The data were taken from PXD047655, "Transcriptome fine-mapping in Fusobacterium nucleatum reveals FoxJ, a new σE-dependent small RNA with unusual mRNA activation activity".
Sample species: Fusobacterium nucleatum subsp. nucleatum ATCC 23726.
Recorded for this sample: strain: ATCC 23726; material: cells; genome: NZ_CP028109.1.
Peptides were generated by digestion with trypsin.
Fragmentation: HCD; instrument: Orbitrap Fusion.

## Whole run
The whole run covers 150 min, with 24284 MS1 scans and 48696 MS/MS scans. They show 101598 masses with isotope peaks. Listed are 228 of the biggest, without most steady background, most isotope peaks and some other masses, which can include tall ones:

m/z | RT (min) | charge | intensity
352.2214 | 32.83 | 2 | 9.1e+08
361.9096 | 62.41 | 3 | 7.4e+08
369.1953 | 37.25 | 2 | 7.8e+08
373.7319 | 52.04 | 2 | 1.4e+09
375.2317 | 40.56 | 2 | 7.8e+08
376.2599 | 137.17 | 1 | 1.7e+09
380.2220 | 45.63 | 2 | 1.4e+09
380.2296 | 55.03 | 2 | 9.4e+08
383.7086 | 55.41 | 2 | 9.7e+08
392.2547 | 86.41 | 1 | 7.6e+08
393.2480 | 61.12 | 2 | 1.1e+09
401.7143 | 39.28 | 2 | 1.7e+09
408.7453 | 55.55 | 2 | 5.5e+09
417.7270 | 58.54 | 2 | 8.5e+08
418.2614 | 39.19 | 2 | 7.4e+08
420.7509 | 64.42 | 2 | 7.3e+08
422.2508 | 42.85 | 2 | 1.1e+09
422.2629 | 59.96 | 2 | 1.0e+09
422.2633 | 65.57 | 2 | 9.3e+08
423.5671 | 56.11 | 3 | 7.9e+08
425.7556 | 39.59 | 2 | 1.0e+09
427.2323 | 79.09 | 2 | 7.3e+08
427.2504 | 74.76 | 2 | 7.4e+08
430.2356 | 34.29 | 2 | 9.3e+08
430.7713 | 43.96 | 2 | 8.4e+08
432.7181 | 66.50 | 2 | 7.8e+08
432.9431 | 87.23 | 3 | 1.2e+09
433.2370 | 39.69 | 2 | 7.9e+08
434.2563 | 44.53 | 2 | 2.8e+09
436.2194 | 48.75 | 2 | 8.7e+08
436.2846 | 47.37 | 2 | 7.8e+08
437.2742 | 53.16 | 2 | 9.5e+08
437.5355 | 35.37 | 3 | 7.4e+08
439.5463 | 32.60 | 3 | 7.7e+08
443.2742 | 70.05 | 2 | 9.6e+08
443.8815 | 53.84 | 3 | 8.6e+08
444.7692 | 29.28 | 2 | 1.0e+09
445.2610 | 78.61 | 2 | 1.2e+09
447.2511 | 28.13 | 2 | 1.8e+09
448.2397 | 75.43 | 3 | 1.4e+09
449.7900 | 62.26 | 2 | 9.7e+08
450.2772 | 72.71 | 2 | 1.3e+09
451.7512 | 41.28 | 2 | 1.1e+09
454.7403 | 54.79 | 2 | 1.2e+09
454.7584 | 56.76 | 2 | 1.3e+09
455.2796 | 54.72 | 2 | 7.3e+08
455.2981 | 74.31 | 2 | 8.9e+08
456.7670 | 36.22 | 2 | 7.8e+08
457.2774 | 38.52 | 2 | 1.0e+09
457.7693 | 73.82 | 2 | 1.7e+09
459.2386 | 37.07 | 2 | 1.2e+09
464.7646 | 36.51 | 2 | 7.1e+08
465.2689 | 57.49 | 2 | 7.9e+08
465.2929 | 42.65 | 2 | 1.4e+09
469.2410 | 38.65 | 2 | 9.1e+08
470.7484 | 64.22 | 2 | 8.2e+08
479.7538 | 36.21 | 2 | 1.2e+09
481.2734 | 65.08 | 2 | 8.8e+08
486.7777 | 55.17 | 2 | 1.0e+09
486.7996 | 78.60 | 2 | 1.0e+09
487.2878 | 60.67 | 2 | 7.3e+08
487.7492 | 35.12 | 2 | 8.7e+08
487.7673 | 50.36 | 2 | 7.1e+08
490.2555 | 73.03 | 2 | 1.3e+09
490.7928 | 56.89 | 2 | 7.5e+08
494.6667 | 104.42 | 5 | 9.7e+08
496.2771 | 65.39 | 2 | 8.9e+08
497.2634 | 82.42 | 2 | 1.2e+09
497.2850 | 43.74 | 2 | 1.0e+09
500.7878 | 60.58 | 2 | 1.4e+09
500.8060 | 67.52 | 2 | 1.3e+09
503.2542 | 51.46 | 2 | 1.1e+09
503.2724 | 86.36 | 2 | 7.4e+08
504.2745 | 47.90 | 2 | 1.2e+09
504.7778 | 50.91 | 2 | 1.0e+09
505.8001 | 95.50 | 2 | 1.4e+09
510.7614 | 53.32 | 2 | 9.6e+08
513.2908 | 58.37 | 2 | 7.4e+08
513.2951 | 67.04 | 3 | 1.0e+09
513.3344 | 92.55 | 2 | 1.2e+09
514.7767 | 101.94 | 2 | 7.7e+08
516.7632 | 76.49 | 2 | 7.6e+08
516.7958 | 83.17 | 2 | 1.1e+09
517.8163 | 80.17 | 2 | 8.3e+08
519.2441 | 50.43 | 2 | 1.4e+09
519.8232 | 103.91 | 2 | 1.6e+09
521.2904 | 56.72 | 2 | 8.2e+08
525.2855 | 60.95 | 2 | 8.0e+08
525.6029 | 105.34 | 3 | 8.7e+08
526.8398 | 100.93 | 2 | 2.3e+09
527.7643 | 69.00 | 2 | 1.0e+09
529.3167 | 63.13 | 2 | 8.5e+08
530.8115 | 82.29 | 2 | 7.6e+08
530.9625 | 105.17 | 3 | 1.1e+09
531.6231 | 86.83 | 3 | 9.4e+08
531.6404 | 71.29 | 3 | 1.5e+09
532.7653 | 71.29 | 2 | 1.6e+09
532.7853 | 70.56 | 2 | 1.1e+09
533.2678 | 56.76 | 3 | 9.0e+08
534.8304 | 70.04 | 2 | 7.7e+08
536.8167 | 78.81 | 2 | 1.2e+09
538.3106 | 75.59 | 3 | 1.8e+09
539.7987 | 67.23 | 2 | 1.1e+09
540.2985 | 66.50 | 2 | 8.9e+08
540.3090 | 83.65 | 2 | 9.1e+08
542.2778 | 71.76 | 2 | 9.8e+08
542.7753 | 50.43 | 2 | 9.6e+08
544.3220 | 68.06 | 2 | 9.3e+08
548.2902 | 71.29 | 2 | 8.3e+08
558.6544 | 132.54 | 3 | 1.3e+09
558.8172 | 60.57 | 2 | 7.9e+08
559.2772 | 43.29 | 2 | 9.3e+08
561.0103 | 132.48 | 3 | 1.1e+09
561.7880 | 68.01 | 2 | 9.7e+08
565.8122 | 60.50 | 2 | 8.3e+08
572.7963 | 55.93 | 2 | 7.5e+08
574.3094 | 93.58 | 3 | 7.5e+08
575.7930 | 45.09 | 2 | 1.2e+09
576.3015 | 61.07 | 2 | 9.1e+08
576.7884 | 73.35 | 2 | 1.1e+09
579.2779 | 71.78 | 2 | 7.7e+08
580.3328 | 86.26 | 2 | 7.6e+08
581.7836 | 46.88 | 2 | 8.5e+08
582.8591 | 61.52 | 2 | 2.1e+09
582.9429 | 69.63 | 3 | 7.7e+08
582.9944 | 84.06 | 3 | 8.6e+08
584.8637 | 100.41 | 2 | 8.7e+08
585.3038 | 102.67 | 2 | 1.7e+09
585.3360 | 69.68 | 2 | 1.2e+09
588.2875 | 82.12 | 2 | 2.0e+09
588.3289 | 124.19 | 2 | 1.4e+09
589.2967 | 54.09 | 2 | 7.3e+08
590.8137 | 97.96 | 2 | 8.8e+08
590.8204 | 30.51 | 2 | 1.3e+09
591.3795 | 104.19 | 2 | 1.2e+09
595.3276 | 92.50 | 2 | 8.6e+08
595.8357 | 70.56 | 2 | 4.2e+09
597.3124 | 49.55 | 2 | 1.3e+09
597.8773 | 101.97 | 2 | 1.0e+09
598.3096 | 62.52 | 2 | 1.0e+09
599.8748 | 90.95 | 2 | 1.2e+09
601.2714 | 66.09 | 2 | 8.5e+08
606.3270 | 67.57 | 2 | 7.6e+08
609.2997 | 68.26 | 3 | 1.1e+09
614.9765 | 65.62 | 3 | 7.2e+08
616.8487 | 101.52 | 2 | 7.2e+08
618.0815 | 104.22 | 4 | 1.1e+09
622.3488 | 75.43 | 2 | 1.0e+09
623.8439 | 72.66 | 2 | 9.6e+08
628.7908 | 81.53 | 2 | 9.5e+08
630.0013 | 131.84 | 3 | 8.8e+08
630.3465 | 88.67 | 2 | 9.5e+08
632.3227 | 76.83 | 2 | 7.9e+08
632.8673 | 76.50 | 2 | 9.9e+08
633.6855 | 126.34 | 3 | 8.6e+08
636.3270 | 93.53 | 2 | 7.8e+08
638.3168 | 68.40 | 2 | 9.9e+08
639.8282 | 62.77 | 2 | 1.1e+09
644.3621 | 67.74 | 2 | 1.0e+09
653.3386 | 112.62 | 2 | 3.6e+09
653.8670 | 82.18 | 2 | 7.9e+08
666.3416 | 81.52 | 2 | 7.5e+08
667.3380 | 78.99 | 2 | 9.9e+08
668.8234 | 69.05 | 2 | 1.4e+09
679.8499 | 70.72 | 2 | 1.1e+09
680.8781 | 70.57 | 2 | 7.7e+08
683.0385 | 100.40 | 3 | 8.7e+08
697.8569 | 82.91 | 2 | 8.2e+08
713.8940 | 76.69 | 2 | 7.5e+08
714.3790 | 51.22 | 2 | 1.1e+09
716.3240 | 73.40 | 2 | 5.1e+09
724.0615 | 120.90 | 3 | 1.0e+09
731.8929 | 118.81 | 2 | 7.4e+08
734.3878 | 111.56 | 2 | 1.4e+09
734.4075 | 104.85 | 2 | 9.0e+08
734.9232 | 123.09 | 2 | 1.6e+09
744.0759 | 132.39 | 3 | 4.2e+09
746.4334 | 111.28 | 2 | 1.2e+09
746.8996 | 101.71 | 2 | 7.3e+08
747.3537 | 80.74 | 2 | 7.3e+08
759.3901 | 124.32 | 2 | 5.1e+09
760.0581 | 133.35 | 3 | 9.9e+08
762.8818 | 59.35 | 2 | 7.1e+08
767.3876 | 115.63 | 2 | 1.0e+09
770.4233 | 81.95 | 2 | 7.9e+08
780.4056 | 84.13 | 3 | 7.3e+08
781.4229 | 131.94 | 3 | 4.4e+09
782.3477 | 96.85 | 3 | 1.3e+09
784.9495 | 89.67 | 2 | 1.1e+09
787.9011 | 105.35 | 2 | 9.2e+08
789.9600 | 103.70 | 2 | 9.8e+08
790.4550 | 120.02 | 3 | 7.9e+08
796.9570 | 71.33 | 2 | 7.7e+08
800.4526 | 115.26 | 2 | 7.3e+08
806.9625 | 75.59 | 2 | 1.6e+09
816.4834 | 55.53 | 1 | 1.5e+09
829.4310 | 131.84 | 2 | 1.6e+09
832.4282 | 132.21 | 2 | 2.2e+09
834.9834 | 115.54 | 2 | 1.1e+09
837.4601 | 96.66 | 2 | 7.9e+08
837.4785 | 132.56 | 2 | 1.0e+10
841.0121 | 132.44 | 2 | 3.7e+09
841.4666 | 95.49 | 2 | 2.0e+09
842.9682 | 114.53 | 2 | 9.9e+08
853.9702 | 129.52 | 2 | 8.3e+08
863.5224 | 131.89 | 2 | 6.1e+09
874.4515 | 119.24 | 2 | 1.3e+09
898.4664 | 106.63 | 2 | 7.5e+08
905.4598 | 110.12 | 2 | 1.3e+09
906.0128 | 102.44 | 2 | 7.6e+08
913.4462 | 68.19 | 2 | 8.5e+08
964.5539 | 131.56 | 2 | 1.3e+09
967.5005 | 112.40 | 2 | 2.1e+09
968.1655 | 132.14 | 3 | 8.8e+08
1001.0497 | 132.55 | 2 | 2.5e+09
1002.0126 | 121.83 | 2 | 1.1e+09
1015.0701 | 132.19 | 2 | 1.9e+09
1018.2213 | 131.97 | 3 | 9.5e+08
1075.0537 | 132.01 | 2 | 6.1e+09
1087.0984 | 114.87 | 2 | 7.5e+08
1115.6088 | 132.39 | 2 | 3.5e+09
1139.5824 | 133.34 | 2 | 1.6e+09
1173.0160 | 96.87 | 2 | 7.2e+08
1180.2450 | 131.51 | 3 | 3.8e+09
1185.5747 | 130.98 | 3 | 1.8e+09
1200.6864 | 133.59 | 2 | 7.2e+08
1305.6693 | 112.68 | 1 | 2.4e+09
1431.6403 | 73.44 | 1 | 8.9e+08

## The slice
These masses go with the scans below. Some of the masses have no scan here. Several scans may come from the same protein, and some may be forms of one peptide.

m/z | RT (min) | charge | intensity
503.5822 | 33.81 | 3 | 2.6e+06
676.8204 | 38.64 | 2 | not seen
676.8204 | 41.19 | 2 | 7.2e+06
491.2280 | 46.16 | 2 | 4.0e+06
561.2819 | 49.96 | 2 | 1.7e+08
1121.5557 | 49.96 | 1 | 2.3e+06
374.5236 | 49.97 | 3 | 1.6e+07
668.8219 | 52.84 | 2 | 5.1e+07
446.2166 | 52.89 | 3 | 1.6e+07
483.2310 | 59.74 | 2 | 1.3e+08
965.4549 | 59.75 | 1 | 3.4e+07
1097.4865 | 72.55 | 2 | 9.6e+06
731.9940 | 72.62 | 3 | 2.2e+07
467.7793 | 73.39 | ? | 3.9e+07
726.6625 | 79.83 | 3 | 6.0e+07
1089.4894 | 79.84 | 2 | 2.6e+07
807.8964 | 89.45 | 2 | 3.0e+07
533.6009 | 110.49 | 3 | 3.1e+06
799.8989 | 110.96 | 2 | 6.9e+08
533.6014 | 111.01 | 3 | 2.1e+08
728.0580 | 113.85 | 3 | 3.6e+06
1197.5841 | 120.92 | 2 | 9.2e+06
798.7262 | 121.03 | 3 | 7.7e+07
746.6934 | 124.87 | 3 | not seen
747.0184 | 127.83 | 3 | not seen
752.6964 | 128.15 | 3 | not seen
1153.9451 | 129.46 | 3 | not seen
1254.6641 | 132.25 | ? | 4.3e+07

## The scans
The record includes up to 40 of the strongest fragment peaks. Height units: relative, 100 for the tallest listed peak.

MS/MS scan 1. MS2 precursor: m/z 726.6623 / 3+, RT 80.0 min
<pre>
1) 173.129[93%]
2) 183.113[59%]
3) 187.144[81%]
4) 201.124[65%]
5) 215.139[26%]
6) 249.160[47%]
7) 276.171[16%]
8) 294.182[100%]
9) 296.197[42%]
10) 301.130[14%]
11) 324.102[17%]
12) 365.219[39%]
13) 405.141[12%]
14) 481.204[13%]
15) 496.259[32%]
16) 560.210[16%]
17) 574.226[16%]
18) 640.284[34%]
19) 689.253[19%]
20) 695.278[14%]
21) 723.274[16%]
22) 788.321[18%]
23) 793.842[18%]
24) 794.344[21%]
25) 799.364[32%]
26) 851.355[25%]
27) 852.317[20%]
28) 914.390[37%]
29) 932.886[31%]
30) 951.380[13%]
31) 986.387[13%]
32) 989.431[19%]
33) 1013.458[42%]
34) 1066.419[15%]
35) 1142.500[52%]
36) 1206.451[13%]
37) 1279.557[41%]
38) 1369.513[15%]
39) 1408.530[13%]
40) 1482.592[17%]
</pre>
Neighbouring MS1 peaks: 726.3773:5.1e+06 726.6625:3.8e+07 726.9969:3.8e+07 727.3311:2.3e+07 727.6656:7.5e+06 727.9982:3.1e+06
Assignments:
294.182,y2
173.129,a2
187.144,int(TL-CO)
201.124,b2
183.113,y3^2+
1142.500,y10
1013.458,y9
296.197,b3-H2O
1279.557,y11
365.219,y3
914.390,y8
640.284,y11^2+
799.364,y7
496.259,y4
932.886,y16^2+
215.139,int(TL)
851.355,y15^2+
794.344,y14^2+ isotope
989.431,y17^2+
793.842,y14^2+
276.171,y2-H2O
301.130,int(YH)
481.204,int(HEVD)
Top candidate: VTLYDGSYHEVDSSEMAFK
Match probability: 99%
From: Elongation factor G (fusA, Q8R602)

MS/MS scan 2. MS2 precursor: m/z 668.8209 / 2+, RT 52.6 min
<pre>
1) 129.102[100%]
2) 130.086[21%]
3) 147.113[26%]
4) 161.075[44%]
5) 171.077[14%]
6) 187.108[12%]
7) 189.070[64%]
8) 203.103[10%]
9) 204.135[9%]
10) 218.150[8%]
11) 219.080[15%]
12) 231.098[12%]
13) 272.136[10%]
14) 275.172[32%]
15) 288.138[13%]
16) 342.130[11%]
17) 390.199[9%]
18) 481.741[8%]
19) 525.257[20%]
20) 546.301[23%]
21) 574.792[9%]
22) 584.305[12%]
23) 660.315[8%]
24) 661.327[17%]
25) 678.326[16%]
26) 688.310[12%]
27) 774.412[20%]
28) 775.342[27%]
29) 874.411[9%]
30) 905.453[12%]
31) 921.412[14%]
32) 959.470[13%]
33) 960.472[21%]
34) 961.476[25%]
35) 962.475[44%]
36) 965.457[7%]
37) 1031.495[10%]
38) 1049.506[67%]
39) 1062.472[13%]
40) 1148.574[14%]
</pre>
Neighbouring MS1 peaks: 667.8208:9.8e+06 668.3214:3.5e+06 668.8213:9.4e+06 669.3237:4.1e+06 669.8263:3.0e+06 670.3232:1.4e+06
Assignments:
129.102,y1-H2O
1049.506,y10
189.070,b2
161.075,a2
962.475,y9
275.172,y3
147.113,y1
546.301,y5
130.086,y1-NH3
525.257,y10^2+
774.412,y7
661.327,y6
1148.574,y11
288.138,b3
1062.472,b10
905.453,y8
187.108,int(VS)
1031.495,y10-H2O
272.136,int(DR)
574.792,y11^2+
390.199,y4
218.150,y2
660.315,precursor-NH3^2+
481.741,y9^2+
Top candidate: GMVSGMIDRN[Deamidated]GAK
Match probability: 99%
From: Elongation factor G (fusA, Q8R602)

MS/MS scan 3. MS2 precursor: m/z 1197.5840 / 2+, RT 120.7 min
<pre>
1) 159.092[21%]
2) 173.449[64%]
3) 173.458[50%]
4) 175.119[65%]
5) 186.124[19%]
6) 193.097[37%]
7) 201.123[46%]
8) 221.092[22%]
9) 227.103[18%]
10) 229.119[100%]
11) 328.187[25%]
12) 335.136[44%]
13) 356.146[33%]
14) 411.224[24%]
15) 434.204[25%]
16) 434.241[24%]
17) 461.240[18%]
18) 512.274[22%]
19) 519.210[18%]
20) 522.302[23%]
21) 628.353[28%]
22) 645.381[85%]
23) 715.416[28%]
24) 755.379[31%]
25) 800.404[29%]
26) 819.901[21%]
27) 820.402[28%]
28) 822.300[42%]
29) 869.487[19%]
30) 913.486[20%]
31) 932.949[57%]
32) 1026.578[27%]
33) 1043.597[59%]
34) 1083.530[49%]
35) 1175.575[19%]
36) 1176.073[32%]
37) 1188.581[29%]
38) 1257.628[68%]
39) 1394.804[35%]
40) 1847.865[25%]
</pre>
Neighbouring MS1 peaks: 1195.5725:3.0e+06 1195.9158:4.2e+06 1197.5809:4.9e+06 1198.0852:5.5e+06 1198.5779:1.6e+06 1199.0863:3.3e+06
Assignments:
229.119,b2
645.381,y5
175.119,y1
1043.597,y9
932.949,y16^2+
1083.530,y19^2+
201.123,a2
356.146,int(PEE)
755.379,y13^2+
800.404,y7-NH3
1188.581,precursor-H2O^2+
628.353,y5-NH3
820.402,y14^2+ isotope
1026.578,y9-NH3
1847.865,y16-NH3
328.187,b3
411.224,b4-H2O
512.274,b5-H2O
819.901,y14^2+
913.486,y8-NH3
227.103,int(PE)
519.210,int(PEEY)
Top candidate: VEVTTPEEYMGDIIGDLNSRR
Match probability: 90%
From: Elongation factor G (fusA, Q8R602)

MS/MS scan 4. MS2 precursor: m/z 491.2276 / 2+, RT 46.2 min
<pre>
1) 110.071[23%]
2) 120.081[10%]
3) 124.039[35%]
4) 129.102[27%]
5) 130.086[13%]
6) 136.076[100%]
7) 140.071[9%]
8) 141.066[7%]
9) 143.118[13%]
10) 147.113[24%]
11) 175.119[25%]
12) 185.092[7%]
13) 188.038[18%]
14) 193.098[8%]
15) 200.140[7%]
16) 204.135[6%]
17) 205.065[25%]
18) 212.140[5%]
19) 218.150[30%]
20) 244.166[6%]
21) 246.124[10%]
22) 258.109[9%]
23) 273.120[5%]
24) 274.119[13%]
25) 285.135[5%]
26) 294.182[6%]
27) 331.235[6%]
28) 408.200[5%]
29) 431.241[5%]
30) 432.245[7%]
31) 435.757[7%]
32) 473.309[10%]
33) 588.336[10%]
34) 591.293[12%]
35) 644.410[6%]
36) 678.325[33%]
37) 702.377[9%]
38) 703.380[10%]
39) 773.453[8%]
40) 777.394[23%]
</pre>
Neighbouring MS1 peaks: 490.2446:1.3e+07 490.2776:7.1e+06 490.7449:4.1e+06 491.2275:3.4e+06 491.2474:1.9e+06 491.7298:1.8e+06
Assignments:
678.325,y6
175.119,y1
205.065,b2
777.394,y7
591.293,y5
141.066,b2-CH4SO
273.120,y2-NH3
Top candidate: GM[Oxidation]VSGMIDR
Match probability: 99%
From: Elongation factor G (fusA, Q8R602)

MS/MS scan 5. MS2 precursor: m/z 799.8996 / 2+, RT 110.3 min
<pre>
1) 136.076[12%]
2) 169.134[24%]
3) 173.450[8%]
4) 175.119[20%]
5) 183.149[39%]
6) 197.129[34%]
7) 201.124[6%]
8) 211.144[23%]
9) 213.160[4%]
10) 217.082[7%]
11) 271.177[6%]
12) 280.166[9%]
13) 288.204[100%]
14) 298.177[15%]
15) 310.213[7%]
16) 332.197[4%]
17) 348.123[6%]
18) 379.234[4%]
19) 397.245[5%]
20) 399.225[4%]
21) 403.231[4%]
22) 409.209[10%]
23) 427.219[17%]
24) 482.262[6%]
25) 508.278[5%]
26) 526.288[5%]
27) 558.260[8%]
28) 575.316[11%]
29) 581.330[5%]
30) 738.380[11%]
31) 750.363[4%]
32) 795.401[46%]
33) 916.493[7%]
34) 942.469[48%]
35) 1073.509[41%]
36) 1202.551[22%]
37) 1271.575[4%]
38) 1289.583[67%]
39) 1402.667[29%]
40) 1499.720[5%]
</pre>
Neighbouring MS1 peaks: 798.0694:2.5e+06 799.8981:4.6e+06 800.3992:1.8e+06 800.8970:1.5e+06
Assignments:
288.204,y2
1289.583,y11
942.469,y8
795.401,y7
1073.509,y9
183.149,int(PL-CO)
197.129,b2
1402.667,y12
169.134,a2
211.144,int(PL)
1202.551,y10
175.119,y1
427.219,int(PLSE)
298.177,int(PLS)
136.076,Imm-Y
575.316,y5
738.380,y6
280.166,int(PLS-H2O)
558.260,int(PLSEM)
217.082,int(SE)
310.213,b3
201.124,int(LS)
271.177,y2-NH3
348.123,int(SEM)
508.278,b5-H2O
1499.720,y13
397.245,b4
526.288,b5
403.231,y3
379.234,b4-H2O
1271.575,y11-H2O
750.363,y13^2+
Top candidate: VPLSEMFGYATDLR
Match probability: 99%
From: Elongation factor G (fusA, Q8R602)

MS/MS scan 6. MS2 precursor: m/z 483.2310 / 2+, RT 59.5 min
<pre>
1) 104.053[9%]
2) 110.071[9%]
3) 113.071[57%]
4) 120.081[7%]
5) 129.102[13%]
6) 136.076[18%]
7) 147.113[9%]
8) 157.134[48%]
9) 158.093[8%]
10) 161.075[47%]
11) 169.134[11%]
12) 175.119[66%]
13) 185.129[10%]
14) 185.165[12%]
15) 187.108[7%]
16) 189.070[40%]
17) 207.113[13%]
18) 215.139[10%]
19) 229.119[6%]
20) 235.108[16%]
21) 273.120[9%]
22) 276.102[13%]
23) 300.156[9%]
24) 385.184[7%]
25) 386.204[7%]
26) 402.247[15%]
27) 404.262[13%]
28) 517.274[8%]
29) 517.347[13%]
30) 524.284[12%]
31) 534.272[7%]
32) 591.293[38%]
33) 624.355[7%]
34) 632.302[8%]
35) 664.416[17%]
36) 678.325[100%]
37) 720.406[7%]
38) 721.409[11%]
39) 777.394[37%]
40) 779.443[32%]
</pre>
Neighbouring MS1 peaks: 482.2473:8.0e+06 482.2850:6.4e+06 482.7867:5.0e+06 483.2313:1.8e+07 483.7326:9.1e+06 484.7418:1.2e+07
Against scan 4, the neutral mass is about 15.99 Da lighter. Shared peaks include scan 4's y1, y5, y6 and y7. Shifted by that mass: scan 4's b2 to 189.070.
Assignments:
678.325,y6
175.119,y1
161.075,a2
189.070,b2
591.293,y5
777.394,y7
276.102,int(SGM)
273.120,y2-NH3
104.053,Imm-M
158.093,y1-NH3
386.204,y3-NH3
187.108,int(VS)
534.272,y4
229.119,int(ID)
Top candidate: GMVSGMIDR
Match probability: 99%
From: Elongation factor G (fusA, Q8R602)

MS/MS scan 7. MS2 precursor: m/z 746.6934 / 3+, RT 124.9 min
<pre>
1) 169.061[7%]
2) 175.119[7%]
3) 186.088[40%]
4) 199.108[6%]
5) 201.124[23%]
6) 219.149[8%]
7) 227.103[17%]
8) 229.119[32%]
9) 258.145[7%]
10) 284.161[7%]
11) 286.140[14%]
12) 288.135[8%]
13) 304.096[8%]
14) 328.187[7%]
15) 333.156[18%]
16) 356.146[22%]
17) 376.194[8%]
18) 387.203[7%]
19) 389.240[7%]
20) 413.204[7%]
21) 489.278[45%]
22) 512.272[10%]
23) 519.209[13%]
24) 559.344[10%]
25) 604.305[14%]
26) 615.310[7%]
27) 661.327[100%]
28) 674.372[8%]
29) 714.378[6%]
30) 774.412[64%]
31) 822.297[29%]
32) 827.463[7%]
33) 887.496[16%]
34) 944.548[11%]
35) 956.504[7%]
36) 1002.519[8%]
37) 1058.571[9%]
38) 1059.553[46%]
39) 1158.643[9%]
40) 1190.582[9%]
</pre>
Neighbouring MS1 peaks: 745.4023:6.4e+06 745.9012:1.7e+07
Compared with scan 3, this peptide measures about 156.10 Da lighter. Shared peaks include that scan's b2, b3 and y1. Shifted by that mass: that scan's y5 to 489.278 (y4 here), y9 to 887.496 (y8 here).
Assignments:
661.327,y6
774.412,y7
1059.553,y10
489.278,y4
229.119,b2
201.124,a2
356.146,int(PEE)
227.103,int(PE)
887.496,y8
604.305,y5
286.140,int(GDI)
519.209,int(PEEY)
512.272,b5-H2O
1190.582,y11
304.096,int(MGD)
376.194,y3
1002.519,y9
175.119,y1
328.187,b3
199.108,int(TP)
Top candidate: VEVTTPEEYMGDIIGDLNSR
Match probability: 99%
From: Elongation factor G (fusA, Q8R602)
Probable second peptide in the scan: ANFVDGLVDGLLEK (2+, m/z 745.40): b2 186.088, b3 333.156, y3 389.240, y5 559.344, y6 674.372, y10 1058.571

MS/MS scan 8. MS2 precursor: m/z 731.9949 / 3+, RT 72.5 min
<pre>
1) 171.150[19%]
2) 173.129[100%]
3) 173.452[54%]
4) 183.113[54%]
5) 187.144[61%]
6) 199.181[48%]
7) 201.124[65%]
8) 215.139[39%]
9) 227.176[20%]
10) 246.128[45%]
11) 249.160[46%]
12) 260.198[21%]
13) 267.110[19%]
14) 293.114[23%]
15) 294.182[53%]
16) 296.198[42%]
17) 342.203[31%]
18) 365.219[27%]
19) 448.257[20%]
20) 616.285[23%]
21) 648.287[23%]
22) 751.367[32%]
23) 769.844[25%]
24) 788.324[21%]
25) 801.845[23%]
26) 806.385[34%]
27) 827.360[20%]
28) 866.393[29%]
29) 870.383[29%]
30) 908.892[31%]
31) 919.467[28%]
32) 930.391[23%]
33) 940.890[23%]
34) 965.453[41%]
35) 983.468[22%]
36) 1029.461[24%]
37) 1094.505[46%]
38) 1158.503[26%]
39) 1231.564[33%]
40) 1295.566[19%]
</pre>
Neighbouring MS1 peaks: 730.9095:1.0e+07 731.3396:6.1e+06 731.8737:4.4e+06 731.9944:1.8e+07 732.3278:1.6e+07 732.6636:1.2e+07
Relative to scan 1, the neutral mass is about 16.00 Da heavier. The peaks in common include scan 1's b2, y2, y3 and y3^2+. Moved by the same mass, divided by the ion's charge: that scan's y8 to 930.391, y9 to 1029.461, y10 to 1158.503, y11 to 1295.566, y11^2+ to 648.287.
Assignments:
173.129,a2
201.124,b2
183.113,y3^2+
294.182,y2
1094.505,y10-CH4SO
296.198,b3-H2O
1231.564,y11-CH4SO
751.367,y7-CH4SO
908.892,y16-CH4SO^2+
866.393,y8-CH4SO
365.219,y3
1158.503,y10
769.844,y14-CH4SO^2+
1029.461,y9
801.845,y14^2+
616.285,y11-CH4SO^2+
930.391,y8
648.287,y11^2+
940.890,y16^2+
448.257,y4-CH4SO
1295.566,y11
Top candidate: VTLYDGSYHEVDSSEM[Oxidation]AFK
Match probability: 99%
From: Elongation factor G (fusA, Q8R602)

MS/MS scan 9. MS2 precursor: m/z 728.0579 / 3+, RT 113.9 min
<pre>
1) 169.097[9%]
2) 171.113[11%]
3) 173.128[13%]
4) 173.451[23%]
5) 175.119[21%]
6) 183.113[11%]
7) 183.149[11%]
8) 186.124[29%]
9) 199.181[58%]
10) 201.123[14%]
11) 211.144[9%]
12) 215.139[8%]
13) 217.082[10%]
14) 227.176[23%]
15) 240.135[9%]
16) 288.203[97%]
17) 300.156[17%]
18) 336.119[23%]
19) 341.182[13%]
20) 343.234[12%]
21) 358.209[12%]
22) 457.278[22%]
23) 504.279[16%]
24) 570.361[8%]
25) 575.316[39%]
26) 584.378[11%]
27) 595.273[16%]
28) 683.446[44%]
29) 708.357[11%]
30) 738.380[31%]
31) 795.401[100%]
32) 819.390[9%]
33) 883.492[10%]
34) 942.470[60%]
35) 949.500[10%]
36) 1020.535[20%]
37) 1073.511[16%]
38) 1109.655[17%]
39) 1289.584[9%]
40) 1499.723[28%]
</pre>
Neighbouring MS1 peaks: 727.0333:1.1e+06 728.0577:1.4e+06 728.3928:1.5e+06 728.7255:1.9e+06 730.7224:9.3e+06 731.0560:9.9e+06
Assignments:
795.401,y7
288.203,y2
942.470,y8
199.181,a2
683.446,b6
575.316,y5
738.380,y6
1499.723,y13
227.176,b2
457.278,int(TAK[Carbamidomethyl]V)
175.119,y1
1109.655,b10
1073.511,y9
504.279,y4
201.123,int(LS)
173.128,int(LS-CO)
358.209,int(TAK[Carbamidomethyl])
584.378,b5
183.113,int(LS-H2O)
183.149,int(PL-CO)
217.082,int(SE)
1289.584,y11
211.144,int(PL)
215.139,int(IT)
Top candidate: IITAK[Carbamidomethyl]VPLSEMFGYATDLR
Match probability: 40%
Also possible: [Carbamidomethyl]-IITAKVPLSEMFGYATDLR 35%
The peaks do not settle the modification site.
From: Elongation factor G (fusA, Q8R602), if the peptide is right

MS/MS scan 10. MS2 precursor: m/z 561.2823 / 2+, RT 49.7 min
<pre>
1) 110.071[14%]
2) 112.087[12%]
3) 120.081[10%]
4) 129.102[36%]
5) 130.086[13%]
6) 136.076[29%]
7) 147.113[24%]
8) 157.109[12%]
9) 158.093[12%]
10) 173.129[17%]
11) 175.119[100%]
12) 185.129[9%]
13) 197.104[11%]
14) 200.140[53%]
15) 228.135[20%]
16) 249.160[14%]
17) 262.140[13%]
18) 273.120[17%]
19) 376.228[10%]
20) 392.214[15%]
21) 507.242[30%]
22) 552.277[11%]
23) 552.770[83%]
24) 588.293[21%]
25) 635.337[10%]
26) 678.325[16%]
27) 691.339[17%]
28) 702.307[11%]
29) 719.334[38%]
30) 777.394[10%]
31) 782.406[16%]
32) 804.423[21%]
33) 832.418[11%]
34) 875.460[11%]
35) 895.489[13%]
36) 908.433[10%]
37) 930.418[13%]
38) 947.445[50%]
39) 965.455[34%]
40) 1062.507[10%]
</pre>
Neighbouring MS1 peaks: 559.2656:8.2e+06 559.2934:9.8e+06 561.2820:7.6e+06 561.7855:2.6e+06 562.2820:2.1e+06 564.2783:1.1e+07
Relative to scan 6, this peptide measures about 156.10 Da heavier. The peaks in common include scan 6's y1, y6 and y7.
Assignments:
175.119,y1
552.770,precursor-NH3^2+
947.445,b9
719.334,b7
965.455,y9
588.293,b6
804.423,a8
691.339,a7
273.120,y2-NH3
678.325,y6
930.418,b9-NH3
157.109,y1-H2O
112.087,Imm-R-NH3
158.093,y1-NH3
702.307,b7-NH3
832.418,b8
197.104,b2-NH3
552.277,precursor-H2O^2+
777.394,y7
908.433,y8
Top candidate: RGMVSGMIDR
Match probability: 99%
From: Elongation factor G (fusA, Q8R602)
Probable second peptide in the scan: NIIFKDGSTK (2+, m/z 561.81): y1 147.113, b2 228.135, y4 392.214, y5 507.242, y6 635.337, y7 782.406, b8 875.460, y8 895.489

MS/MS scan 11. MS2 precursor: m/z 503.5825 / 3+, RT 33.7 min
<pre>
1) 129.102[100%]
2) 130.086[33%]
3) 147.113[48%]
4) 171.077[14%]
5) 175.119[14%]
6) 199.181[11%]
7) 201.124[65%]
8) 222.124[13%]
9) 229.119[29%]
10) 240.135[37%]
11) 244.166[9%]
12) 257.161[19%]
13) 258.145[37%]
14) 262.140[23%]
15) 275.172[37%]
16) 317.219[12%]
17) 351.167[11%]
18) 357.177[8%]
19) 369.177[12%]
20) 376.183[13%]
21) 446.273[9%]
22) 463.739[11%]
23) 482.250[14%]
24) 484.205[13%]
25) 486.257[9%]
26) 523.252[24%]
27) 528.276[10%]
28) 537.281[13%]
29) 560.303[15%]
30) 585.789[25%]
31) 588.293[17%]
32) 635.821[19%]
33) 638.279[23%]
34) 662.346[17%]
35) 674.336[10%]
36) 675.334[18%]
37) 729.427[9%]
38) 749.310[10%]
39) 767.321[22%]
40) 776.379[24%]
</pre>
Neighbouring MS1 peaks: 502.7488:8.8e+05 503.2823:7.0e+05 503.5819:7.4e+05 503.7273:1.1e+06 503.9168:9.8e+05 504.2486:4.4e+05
Assignments:
129.102,y1-H2O
201.124,y2-NH3
147.113,y1
258.145,y3-NH3
275.172,y3
130.086,y1-NH3
257.161,y3-H2O
588.293,b6
482.250,precursor-CH4SO^3+
Top candidate: RGMVSGM[Oxidation]IDRN[Deamidated]GAK
Match probability: 40%
From: Elongation factor G (fusA, Q8R602), if the peptide is right

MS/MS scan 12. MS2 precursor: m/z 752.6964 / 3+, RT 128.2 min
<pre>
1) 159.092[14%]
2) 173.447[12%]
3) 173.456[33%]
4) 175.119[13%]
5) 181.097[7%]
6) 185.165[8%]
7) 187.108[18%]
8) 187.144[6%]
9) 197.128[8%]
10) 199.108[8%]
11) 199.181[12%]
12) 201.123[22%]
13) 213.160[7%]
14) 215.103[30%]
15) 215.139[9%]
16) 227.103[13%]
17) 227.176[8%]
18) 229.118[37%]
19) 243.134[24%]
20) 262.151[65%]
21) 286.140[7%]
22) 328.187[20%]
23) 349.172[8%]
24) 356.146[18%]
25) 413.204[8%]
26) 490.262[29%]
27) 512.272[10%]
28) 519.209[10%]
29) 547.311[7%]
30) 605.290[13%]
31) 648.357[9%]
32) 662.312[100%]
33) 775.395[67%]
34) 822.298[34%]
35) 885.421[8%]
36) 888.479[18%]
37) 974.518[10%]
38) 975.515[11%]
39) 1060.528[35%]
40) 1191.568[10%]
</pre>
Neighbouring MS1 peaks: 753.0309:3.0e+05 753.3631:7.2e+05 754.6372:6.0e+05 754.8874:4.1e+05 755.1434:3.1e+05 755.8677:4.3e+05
Assignments:
662.312,y6
775.395,y7
262.151,y2
229.118,b2
1060.528,y10
490.262,y4
201.123,a2
328.187,b3
356.146,int(PEE)
888.479,y8
227.103,int(PE)
605.290,y5
175.119,y1
199.181,int(II-CO)
519.209,int(PEEY)
512.272,b5-H2O
227.176,int(II)
885.421,b8
199.108,int(TP)
286.140,int(GDI)
181.097,int(TP-H2O)
Top candidate: VEVTTPEEYM[Oxidation]GDIIGDLN[Deamidated]SR with an M+1 precursor
Match probability: 65%
From: Elongation factor G (fusA, Q8R602), if the peptide is right

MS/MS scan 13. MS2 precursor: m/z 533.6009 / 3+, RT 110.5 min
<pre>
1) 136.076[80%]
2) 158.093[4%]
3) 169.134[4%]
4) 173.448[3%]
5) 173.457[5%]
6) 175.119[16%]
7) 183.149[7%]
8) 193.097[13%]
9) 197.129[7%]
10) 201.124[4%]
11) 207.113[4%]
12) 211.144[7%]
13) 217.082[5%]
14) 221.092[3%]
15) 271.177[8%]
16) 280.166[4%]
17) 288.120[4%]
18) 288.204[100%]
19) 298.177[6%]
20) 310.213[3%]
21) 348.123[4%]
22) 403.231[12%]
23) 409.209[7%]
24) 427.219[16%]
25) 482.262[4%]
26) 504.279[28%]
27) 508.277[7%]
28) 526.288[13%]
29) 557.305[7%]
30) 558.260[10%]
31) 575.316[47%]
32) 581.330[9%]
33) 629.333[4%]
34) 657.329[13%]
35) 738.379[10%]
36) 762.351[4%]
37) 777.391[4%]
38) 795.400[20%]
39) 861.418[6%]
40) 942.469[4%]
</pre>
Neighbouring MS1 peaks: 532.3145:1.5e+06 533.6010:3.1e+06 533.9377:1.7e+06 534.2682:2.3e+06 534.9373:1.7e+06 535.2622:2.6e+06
Same neutral mass as scan 5, at another charge and at about the same time. The peaks in common include that scan's b5, y1, y2, y3, y5, y6, y7 and y8.
Assignments:
288.204,y2
136.076,Imm-Y
575.316,y5
504.279,y4
795.400,y7
175.119,y1
427.219,int(PLSE)
657.329,b6
526.288,b5
193.097,int(GY-CO)
403.231,y3
558.260,int(PLSEM)
738.379,y6
271.177,y2-NH3
183.149,int(PL-CO)
557.305,y5-H2O
508.277,b5-H2O
211.144,int(PL)
197.129,b2
298.177,int(PLS)
861.418,b8
217.082,int(SE)
201.124,int(LS)
348.123,int(SEM)
777.391,y7-H2O
280.166,int(PLS-H2O)
942.469,y8
629.333,a6
169.134,a2
158.093,y1-NH3
288.120,int(ATD)
221.092,int(GY)
310.213,b3
Top candidate: VPLSEMFGYATDLR
Match probability: 99%
From: Elongation factor G (fusA, Q8R602)

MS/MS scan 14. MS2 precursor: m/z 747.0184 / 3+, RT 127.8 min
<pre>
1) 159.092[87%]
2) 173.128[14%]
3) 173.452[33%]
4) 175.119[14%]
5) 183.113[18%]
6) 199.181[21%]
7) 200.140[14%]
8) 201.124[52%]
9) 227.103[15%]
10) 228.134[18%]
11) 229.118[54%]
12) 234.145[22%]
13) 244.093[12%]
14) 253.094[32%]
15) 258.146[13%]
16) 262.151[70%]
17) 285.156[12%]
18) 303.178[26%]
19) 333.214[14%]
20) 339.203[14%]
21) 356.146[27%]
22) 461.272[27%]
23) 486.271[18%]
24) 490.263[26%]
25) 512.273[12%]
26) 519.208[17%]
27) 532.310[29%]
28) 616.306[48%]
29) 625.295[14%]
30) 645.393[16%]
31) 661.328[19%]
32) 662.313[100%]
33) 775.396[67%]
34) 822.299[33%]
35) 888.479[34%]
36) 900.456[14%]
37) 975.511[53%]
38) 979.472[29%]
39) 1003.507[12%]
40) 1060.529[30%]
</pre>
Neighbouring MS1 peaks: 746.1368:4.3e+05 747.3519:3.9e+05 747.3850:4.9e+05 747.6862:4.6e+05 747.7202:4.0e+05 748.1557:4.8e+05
Against scan 7, this peptide measures about 0.97 Da heavier. Shared peaks include scan 7's b2 and y1. Shifted by that mass: scan 7's y4 to 490.263, y6 to 662.313, y7 to 775.396, y8 to 888.479, y9 to 1003.507.
Assignments:
662.313,y6
262.151,y2
775.396,y7
229.118,b2
201.124,a2
888.479,y8
1060.529,y10
356.146,int(PEE)
490.263,y4
519.208,int(PEEY)
175.119,y1
1003.507,y9
512.273,b5-H2O
Top candidate: VEVTTPEEYMGDIIGDLN[Deamidated]SR
Match probability: 90%
From: Elongation factor G (fusA, Q8R602)

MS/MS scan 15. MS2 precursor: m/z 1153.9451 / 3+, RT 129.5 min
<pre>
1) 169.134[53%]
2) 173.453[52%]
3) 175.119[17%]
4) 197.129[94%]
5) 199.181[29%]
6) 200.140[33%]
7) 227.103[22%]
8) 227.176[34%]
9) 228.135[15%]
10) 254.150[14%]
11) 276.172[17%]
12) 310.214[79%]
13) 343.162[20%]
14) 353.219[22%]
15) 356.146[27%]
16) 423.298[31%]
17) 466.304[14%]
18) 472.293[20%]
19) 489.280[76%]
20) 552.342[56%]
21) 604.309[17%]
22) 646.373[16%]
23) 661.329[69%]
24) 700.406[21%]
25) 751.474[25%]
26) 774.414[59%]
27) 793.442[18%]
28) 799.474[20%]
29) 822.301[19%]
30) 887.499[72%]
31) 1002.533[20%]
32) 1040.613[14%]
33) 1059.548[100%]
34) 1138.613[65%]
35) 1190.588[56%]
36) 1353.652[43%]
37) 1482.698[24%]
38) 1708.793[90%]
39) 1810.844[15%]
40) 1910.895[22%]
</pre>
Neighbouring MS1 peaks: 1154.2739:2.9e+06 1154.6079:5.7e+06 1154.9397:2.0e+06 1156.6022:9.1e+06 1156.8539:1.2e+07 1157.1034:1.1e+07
Against scan 7, the neutral mass is about 1221.76 Da heavier. Shared peaks include that scan's y4, y5, y6, y7, y8, y9, y10 and y11.
Assignments:
1059.548,y10
197.129,int(PV)
1708.793,y15
310.214,int(PVI)
489.280,y4
887.499,y8
661.329,y6
774.414,y7
552.342,int(PVILE)
1190.588,y11
169.134,int(PV-CO)
1353.652,y12
227.176,int(IL)
200.140,b2
423.298,int(PVIL)
199.181,int(IL-CO)
356.146,int(PEE)
751.474,b7
1482.698,y13
1910.895,y17
227.103,int(EP)
700.406,int(PVFKVE)
472.293,int(PVFK)
343.162,int(DLN)
1002.533,y9
604.309,y5
276.172,int(FK)
175.119,y1
228.135,int(LN)
Top candidate: AKPVILEPVFKVEVTTPEEYMGDIIGDLNSR
Match probability: 99%
From: Elongation factor G (fusA, Q8R602)

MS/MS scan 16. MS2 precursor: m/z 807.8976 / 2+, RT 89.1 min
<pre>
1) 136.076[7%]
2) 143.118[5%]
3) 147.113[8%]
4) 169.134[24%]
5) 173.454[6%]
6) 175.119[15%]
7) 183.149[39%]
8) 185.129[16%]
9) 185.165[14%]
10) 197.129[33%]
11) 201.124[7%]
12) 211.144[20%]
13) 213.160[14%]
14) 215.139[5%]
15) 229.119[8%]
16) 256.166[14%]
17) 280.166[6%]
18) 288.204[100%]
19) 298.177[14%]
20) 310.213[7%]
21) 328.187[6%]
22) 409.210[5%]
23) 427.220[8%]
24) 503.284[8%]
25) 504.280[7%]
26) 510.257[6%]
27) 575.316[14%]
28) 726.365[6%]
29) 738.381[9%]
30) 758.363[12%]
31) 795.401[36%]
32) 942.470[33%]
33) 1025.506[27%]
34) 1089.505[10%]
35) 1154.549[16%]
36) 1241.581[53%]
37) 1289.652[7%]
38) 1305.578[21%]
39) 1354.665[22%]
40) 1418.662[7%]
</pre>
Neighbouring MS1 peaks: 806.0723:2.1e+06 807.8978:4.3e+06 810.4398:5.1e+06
Relative to scan 5, this peptide measures about 16.00 Da heavier. The peaks in common include that scan's b2, b3, y1, y2, y5, y6, y7 and y8. Shifted by that mass, divided by the ion's charge: scan 5's y9 to 1089.505, y11 to 1305.578, y12 to 1418.662, y13^2+ to 758.363.
Assignments:
288.204,y2
1241.581,y11-CH4SO
183.149,int(PL-CO)
795.401,y7
942.470,y8
197.129,b2
1025.506,y9-CH4SO
169.134,a2
1354.665,y12-CH4SO
1305.578,y11
211.144,int(PL)
1154.549,y10-CH4SO
175.119,y1
298.177,int(PLS)
575.316,y5
758.363,y13^2+
1089.505,y9
738.381,y6
427.220,int(PLSE)
229.119,int(DL)
201.124,int(LS)
310.213,b3
1418.662,y12
136.076,Imm-Y
504.280,y4
726.365,y13-CH4SO^2+
280.166,int(PLS-H2O)
Top candidate: VPLSEM[Oxidation]FGYATDLR
Match probability: 99%
From: Elongation factor G (fusA, Q8R602)

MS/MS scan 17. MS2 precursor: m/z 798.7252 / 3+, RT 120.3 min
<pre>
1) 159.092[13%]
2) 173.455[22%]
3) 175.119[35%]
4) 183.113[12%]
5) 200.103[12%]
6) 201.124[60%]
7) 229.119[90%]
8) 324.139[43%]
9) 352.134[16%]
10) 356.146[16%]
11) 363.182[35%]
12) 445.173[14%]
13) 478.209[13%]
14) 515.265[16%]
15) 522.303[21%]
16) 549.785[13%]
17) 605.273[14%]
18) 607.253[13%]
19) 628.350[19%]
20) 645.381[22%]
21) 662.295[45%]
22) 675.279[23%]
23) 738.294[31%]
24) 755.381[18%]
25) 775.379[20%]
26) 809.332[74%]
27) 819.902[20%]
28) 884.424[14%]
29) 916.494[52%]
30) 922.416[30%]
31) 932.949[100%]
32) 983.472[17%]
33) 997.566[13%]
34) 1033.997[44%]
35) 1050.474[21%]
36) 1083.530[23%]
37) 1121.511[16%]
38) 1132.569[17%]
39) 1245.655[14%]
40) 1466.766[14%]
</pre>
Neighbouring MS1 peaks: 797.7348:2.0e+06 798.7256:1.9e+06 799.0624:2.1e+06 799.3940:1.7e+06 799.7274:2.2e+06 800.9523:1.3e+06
Same neutral mass as scan 3, in a different charge state and at about the same time. Shared peaks include that scan's b2, y1, y5, y13^2+, y14^2+, y16^2+ and y19^2+.
Assignments:
932.949,y16^2+
229.119,b2
201.124,a2
1033.997,y18^2+
175.119,y1
1083.530,y19^2+
645.381,y5
522.303,y9^2+
819.902,y14^2+
628.350,y5-NH3
755.381,y13^2+
983.472,y17^2+
352.134,int(YMG)
515.265,y4-NH3
356.146,int(PEE)
884.424,y15^2+
Top candidate: VEVTTPEEYMGDIIGDLNSRR
Match probability: 99%
From: Elongation factor G (fusA, Q8R602)

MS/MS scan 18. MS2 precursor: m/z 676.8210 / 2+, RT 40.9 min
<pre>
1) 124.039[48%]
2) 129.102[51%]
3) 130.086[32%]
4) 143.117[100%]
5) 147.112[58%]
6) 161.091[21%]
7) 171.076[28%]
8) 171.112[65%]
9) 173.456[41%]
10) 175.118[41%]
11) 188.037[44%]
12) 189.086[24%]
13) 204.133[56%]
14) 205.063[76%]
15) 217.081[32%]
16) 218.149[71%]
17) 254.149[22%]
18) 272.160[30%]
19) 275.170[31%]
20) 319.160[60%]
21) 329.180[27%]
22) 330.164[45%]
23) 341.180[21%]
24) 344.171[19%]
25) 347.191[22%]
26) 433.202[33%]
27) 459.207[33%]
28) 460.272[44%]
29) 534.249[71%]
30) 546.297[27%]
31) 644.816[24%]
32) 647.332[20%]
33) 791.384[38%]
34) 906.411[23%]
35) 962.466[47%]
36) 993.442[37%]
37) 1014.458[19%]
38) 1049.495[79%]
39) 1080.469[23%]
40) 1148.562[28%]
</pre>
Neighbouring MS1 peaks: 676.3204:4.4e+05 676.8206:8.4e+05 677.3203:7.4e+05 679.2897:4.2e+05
Compared with scan 2, the neutral mass is about 16.00 Da heavier. Recurring here: that scan's y1, y2, y3, y5, y9, y10 and y11. Moved by the same mass: scan 2's b2 to 205.063.
Assignments:
1049.495,y10
205.063,b2
218.149,y2
147.112,y1
129.102,y1-H2O
962.466,y9
130.086,y1-NH3
275.170,y3
1148.562,y11
546.297,y5
644.816,precursor-CH4SO^2+
1014.458,b10-CH4SO
Top candidate: GM[Oxidation]VSGMIDRN[Deamidated]GAK
Match probability: 95%
From: Elongation factor G (fusA, Q8R602)

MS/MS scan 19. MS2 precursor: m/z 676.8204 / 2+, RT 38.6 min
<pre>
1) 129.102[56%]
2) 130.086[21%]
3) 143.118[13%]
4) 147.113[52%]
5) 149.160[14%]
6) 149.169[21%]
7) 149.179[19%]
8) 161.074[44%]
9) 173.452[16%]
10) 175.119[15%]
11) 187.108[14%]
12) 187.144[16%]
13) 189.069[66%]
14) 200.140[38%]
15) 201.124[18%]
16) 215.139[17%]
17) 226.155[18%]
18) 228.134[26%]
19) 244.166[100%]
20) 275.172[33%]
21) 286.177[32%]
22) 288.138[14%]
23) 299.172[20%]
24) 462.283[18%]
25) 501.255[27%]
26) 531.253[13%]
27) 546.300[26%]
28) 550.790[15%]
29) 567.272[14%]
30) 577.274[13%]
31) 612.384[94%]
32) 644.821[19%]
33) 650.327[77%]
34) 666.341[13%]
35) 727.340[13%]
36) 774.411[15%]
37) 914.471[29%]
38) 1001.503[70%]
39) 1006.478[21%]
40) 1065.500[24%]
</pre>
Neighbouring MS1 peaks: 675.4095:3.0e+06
Same precursor as scan 18, but 2 min earlier. A modification may sit on another residue here, which would move the fragments between the two sites. The peaks in common include scan 18's y1, y3 and y5.
Assignments:
1001.503,y10-CH4SO
189.069,b2
129.102,y1-H2O
147.113,y1
161.074,a2
200.140,y2-H2O
275.172,y3
914.471,y9-CH4SO
546.300,y5
1065.500,y10
130.086,y1-NH3
644.821,precursor-CH4SO^2+
201.124,y2-NH3
774.411,y7
288.138,b3
Top candidate: GMVSGM[Oxidation]IDRN[Deamidated]GAK
Match probability: 98%
From: Elongation factor G (fusA, Q8R602)

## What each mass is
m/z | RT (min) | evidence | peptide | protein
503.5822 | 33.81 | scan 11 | RGMVSGM[Oxidation]IDRN[Deamidated]GAK (only a guess) | fusA, if the peptide is right
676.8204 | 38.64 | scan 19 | GMVSGM[Oxidation]IDRN[Deamidated]GAK | fusA
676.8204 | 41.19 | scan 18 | GM[Oxidation]VSGMIDRN[Deamidated]GAK | fusA
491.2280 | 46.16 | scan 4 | GM[Oxidation]VSGMIDR | fusA
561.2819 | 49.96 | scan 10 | RGMVSGMIDR | fusA
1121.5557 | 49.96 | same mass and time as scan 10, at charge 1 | RGMVSGMIDR | fusA
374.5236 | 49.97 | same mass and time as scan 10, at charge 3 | RGMVSGMIDR | fusA
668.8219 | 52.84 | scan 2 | GMVSGMIDRN[Deamidated]GAK | fusA
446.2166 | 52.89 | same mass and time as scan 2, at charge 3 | GMVSGMIDRN[Deamidated]GAK | fusA
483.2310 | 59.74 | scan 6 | GMVSGMIDR | fusA
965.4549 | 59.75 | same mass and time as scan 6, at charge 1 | GMVSGMIDR | fusA
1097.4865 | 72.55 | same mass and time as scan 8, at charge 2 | VTLYDGSYHEVDSSEM[Oxidation]AFK | fusA
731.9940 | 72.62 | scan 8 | VTLYDGSYHEVDSSEM[Oxidation]AFK | fusA
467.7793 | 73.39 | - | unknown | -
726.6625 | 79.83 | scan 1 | VTLYDGSYHEVDSSEMAFK | fusA
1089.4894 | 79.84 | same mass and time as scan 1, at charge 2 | VTLYDGSYHEVDSSEMAFK | fusA
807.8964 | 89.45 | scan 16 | VPLSEM[Oxidation]FGYATDLR | fusA
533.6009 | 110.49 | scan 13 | VPLSEMFGYATDLR | fusA
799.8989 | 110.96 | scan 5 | VPLSEMFGYATDLR | fusA
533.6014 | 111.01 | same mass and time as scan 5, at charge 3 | VPLSEMFGYATDLR | fusA
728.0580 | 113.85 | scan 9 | IITAK[Carbamidomethyl]VPLSEMFGYATDLR (only a guess) | fusA, if the peptide is right
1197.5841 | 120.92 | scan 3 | VEVTTPEEYMGDIIGDLNSRR | fusA
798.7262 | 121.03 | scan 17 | VEVTTPEEYMGDIIGDLNSRR | fusA
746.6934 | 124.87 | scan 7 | VEVTTPEEYMGDIIGDLNSR | fusA
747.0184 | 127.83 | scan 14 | VEVTTPEEYMGDIIGDLN[Deamidated]SR | fusA
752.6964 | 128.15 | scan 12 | VEVTTPEEYM[Oxidation]GDIIGDLN[Deamidated]SR with an M+1 precursor (uncertain) | fusA, if the peptide is right
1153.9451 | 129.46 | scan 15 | AKPVILEPVFKVEVTTPEEYMGDIIGDLNSR | fusA
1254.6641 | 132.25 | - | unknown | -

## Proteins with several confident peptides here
- Scans 1, 2, 3, 4, 5, 6, 7, 8, 10, 13, 14, 15, 16, 17, 18 and 19: 8 peptides of Elongation factor G (fusA, Q8R602). These scans cover residues 565-583, 597-641 and 647-660 of its 693 residues. Scans 9, 11 and 12 may belong here too.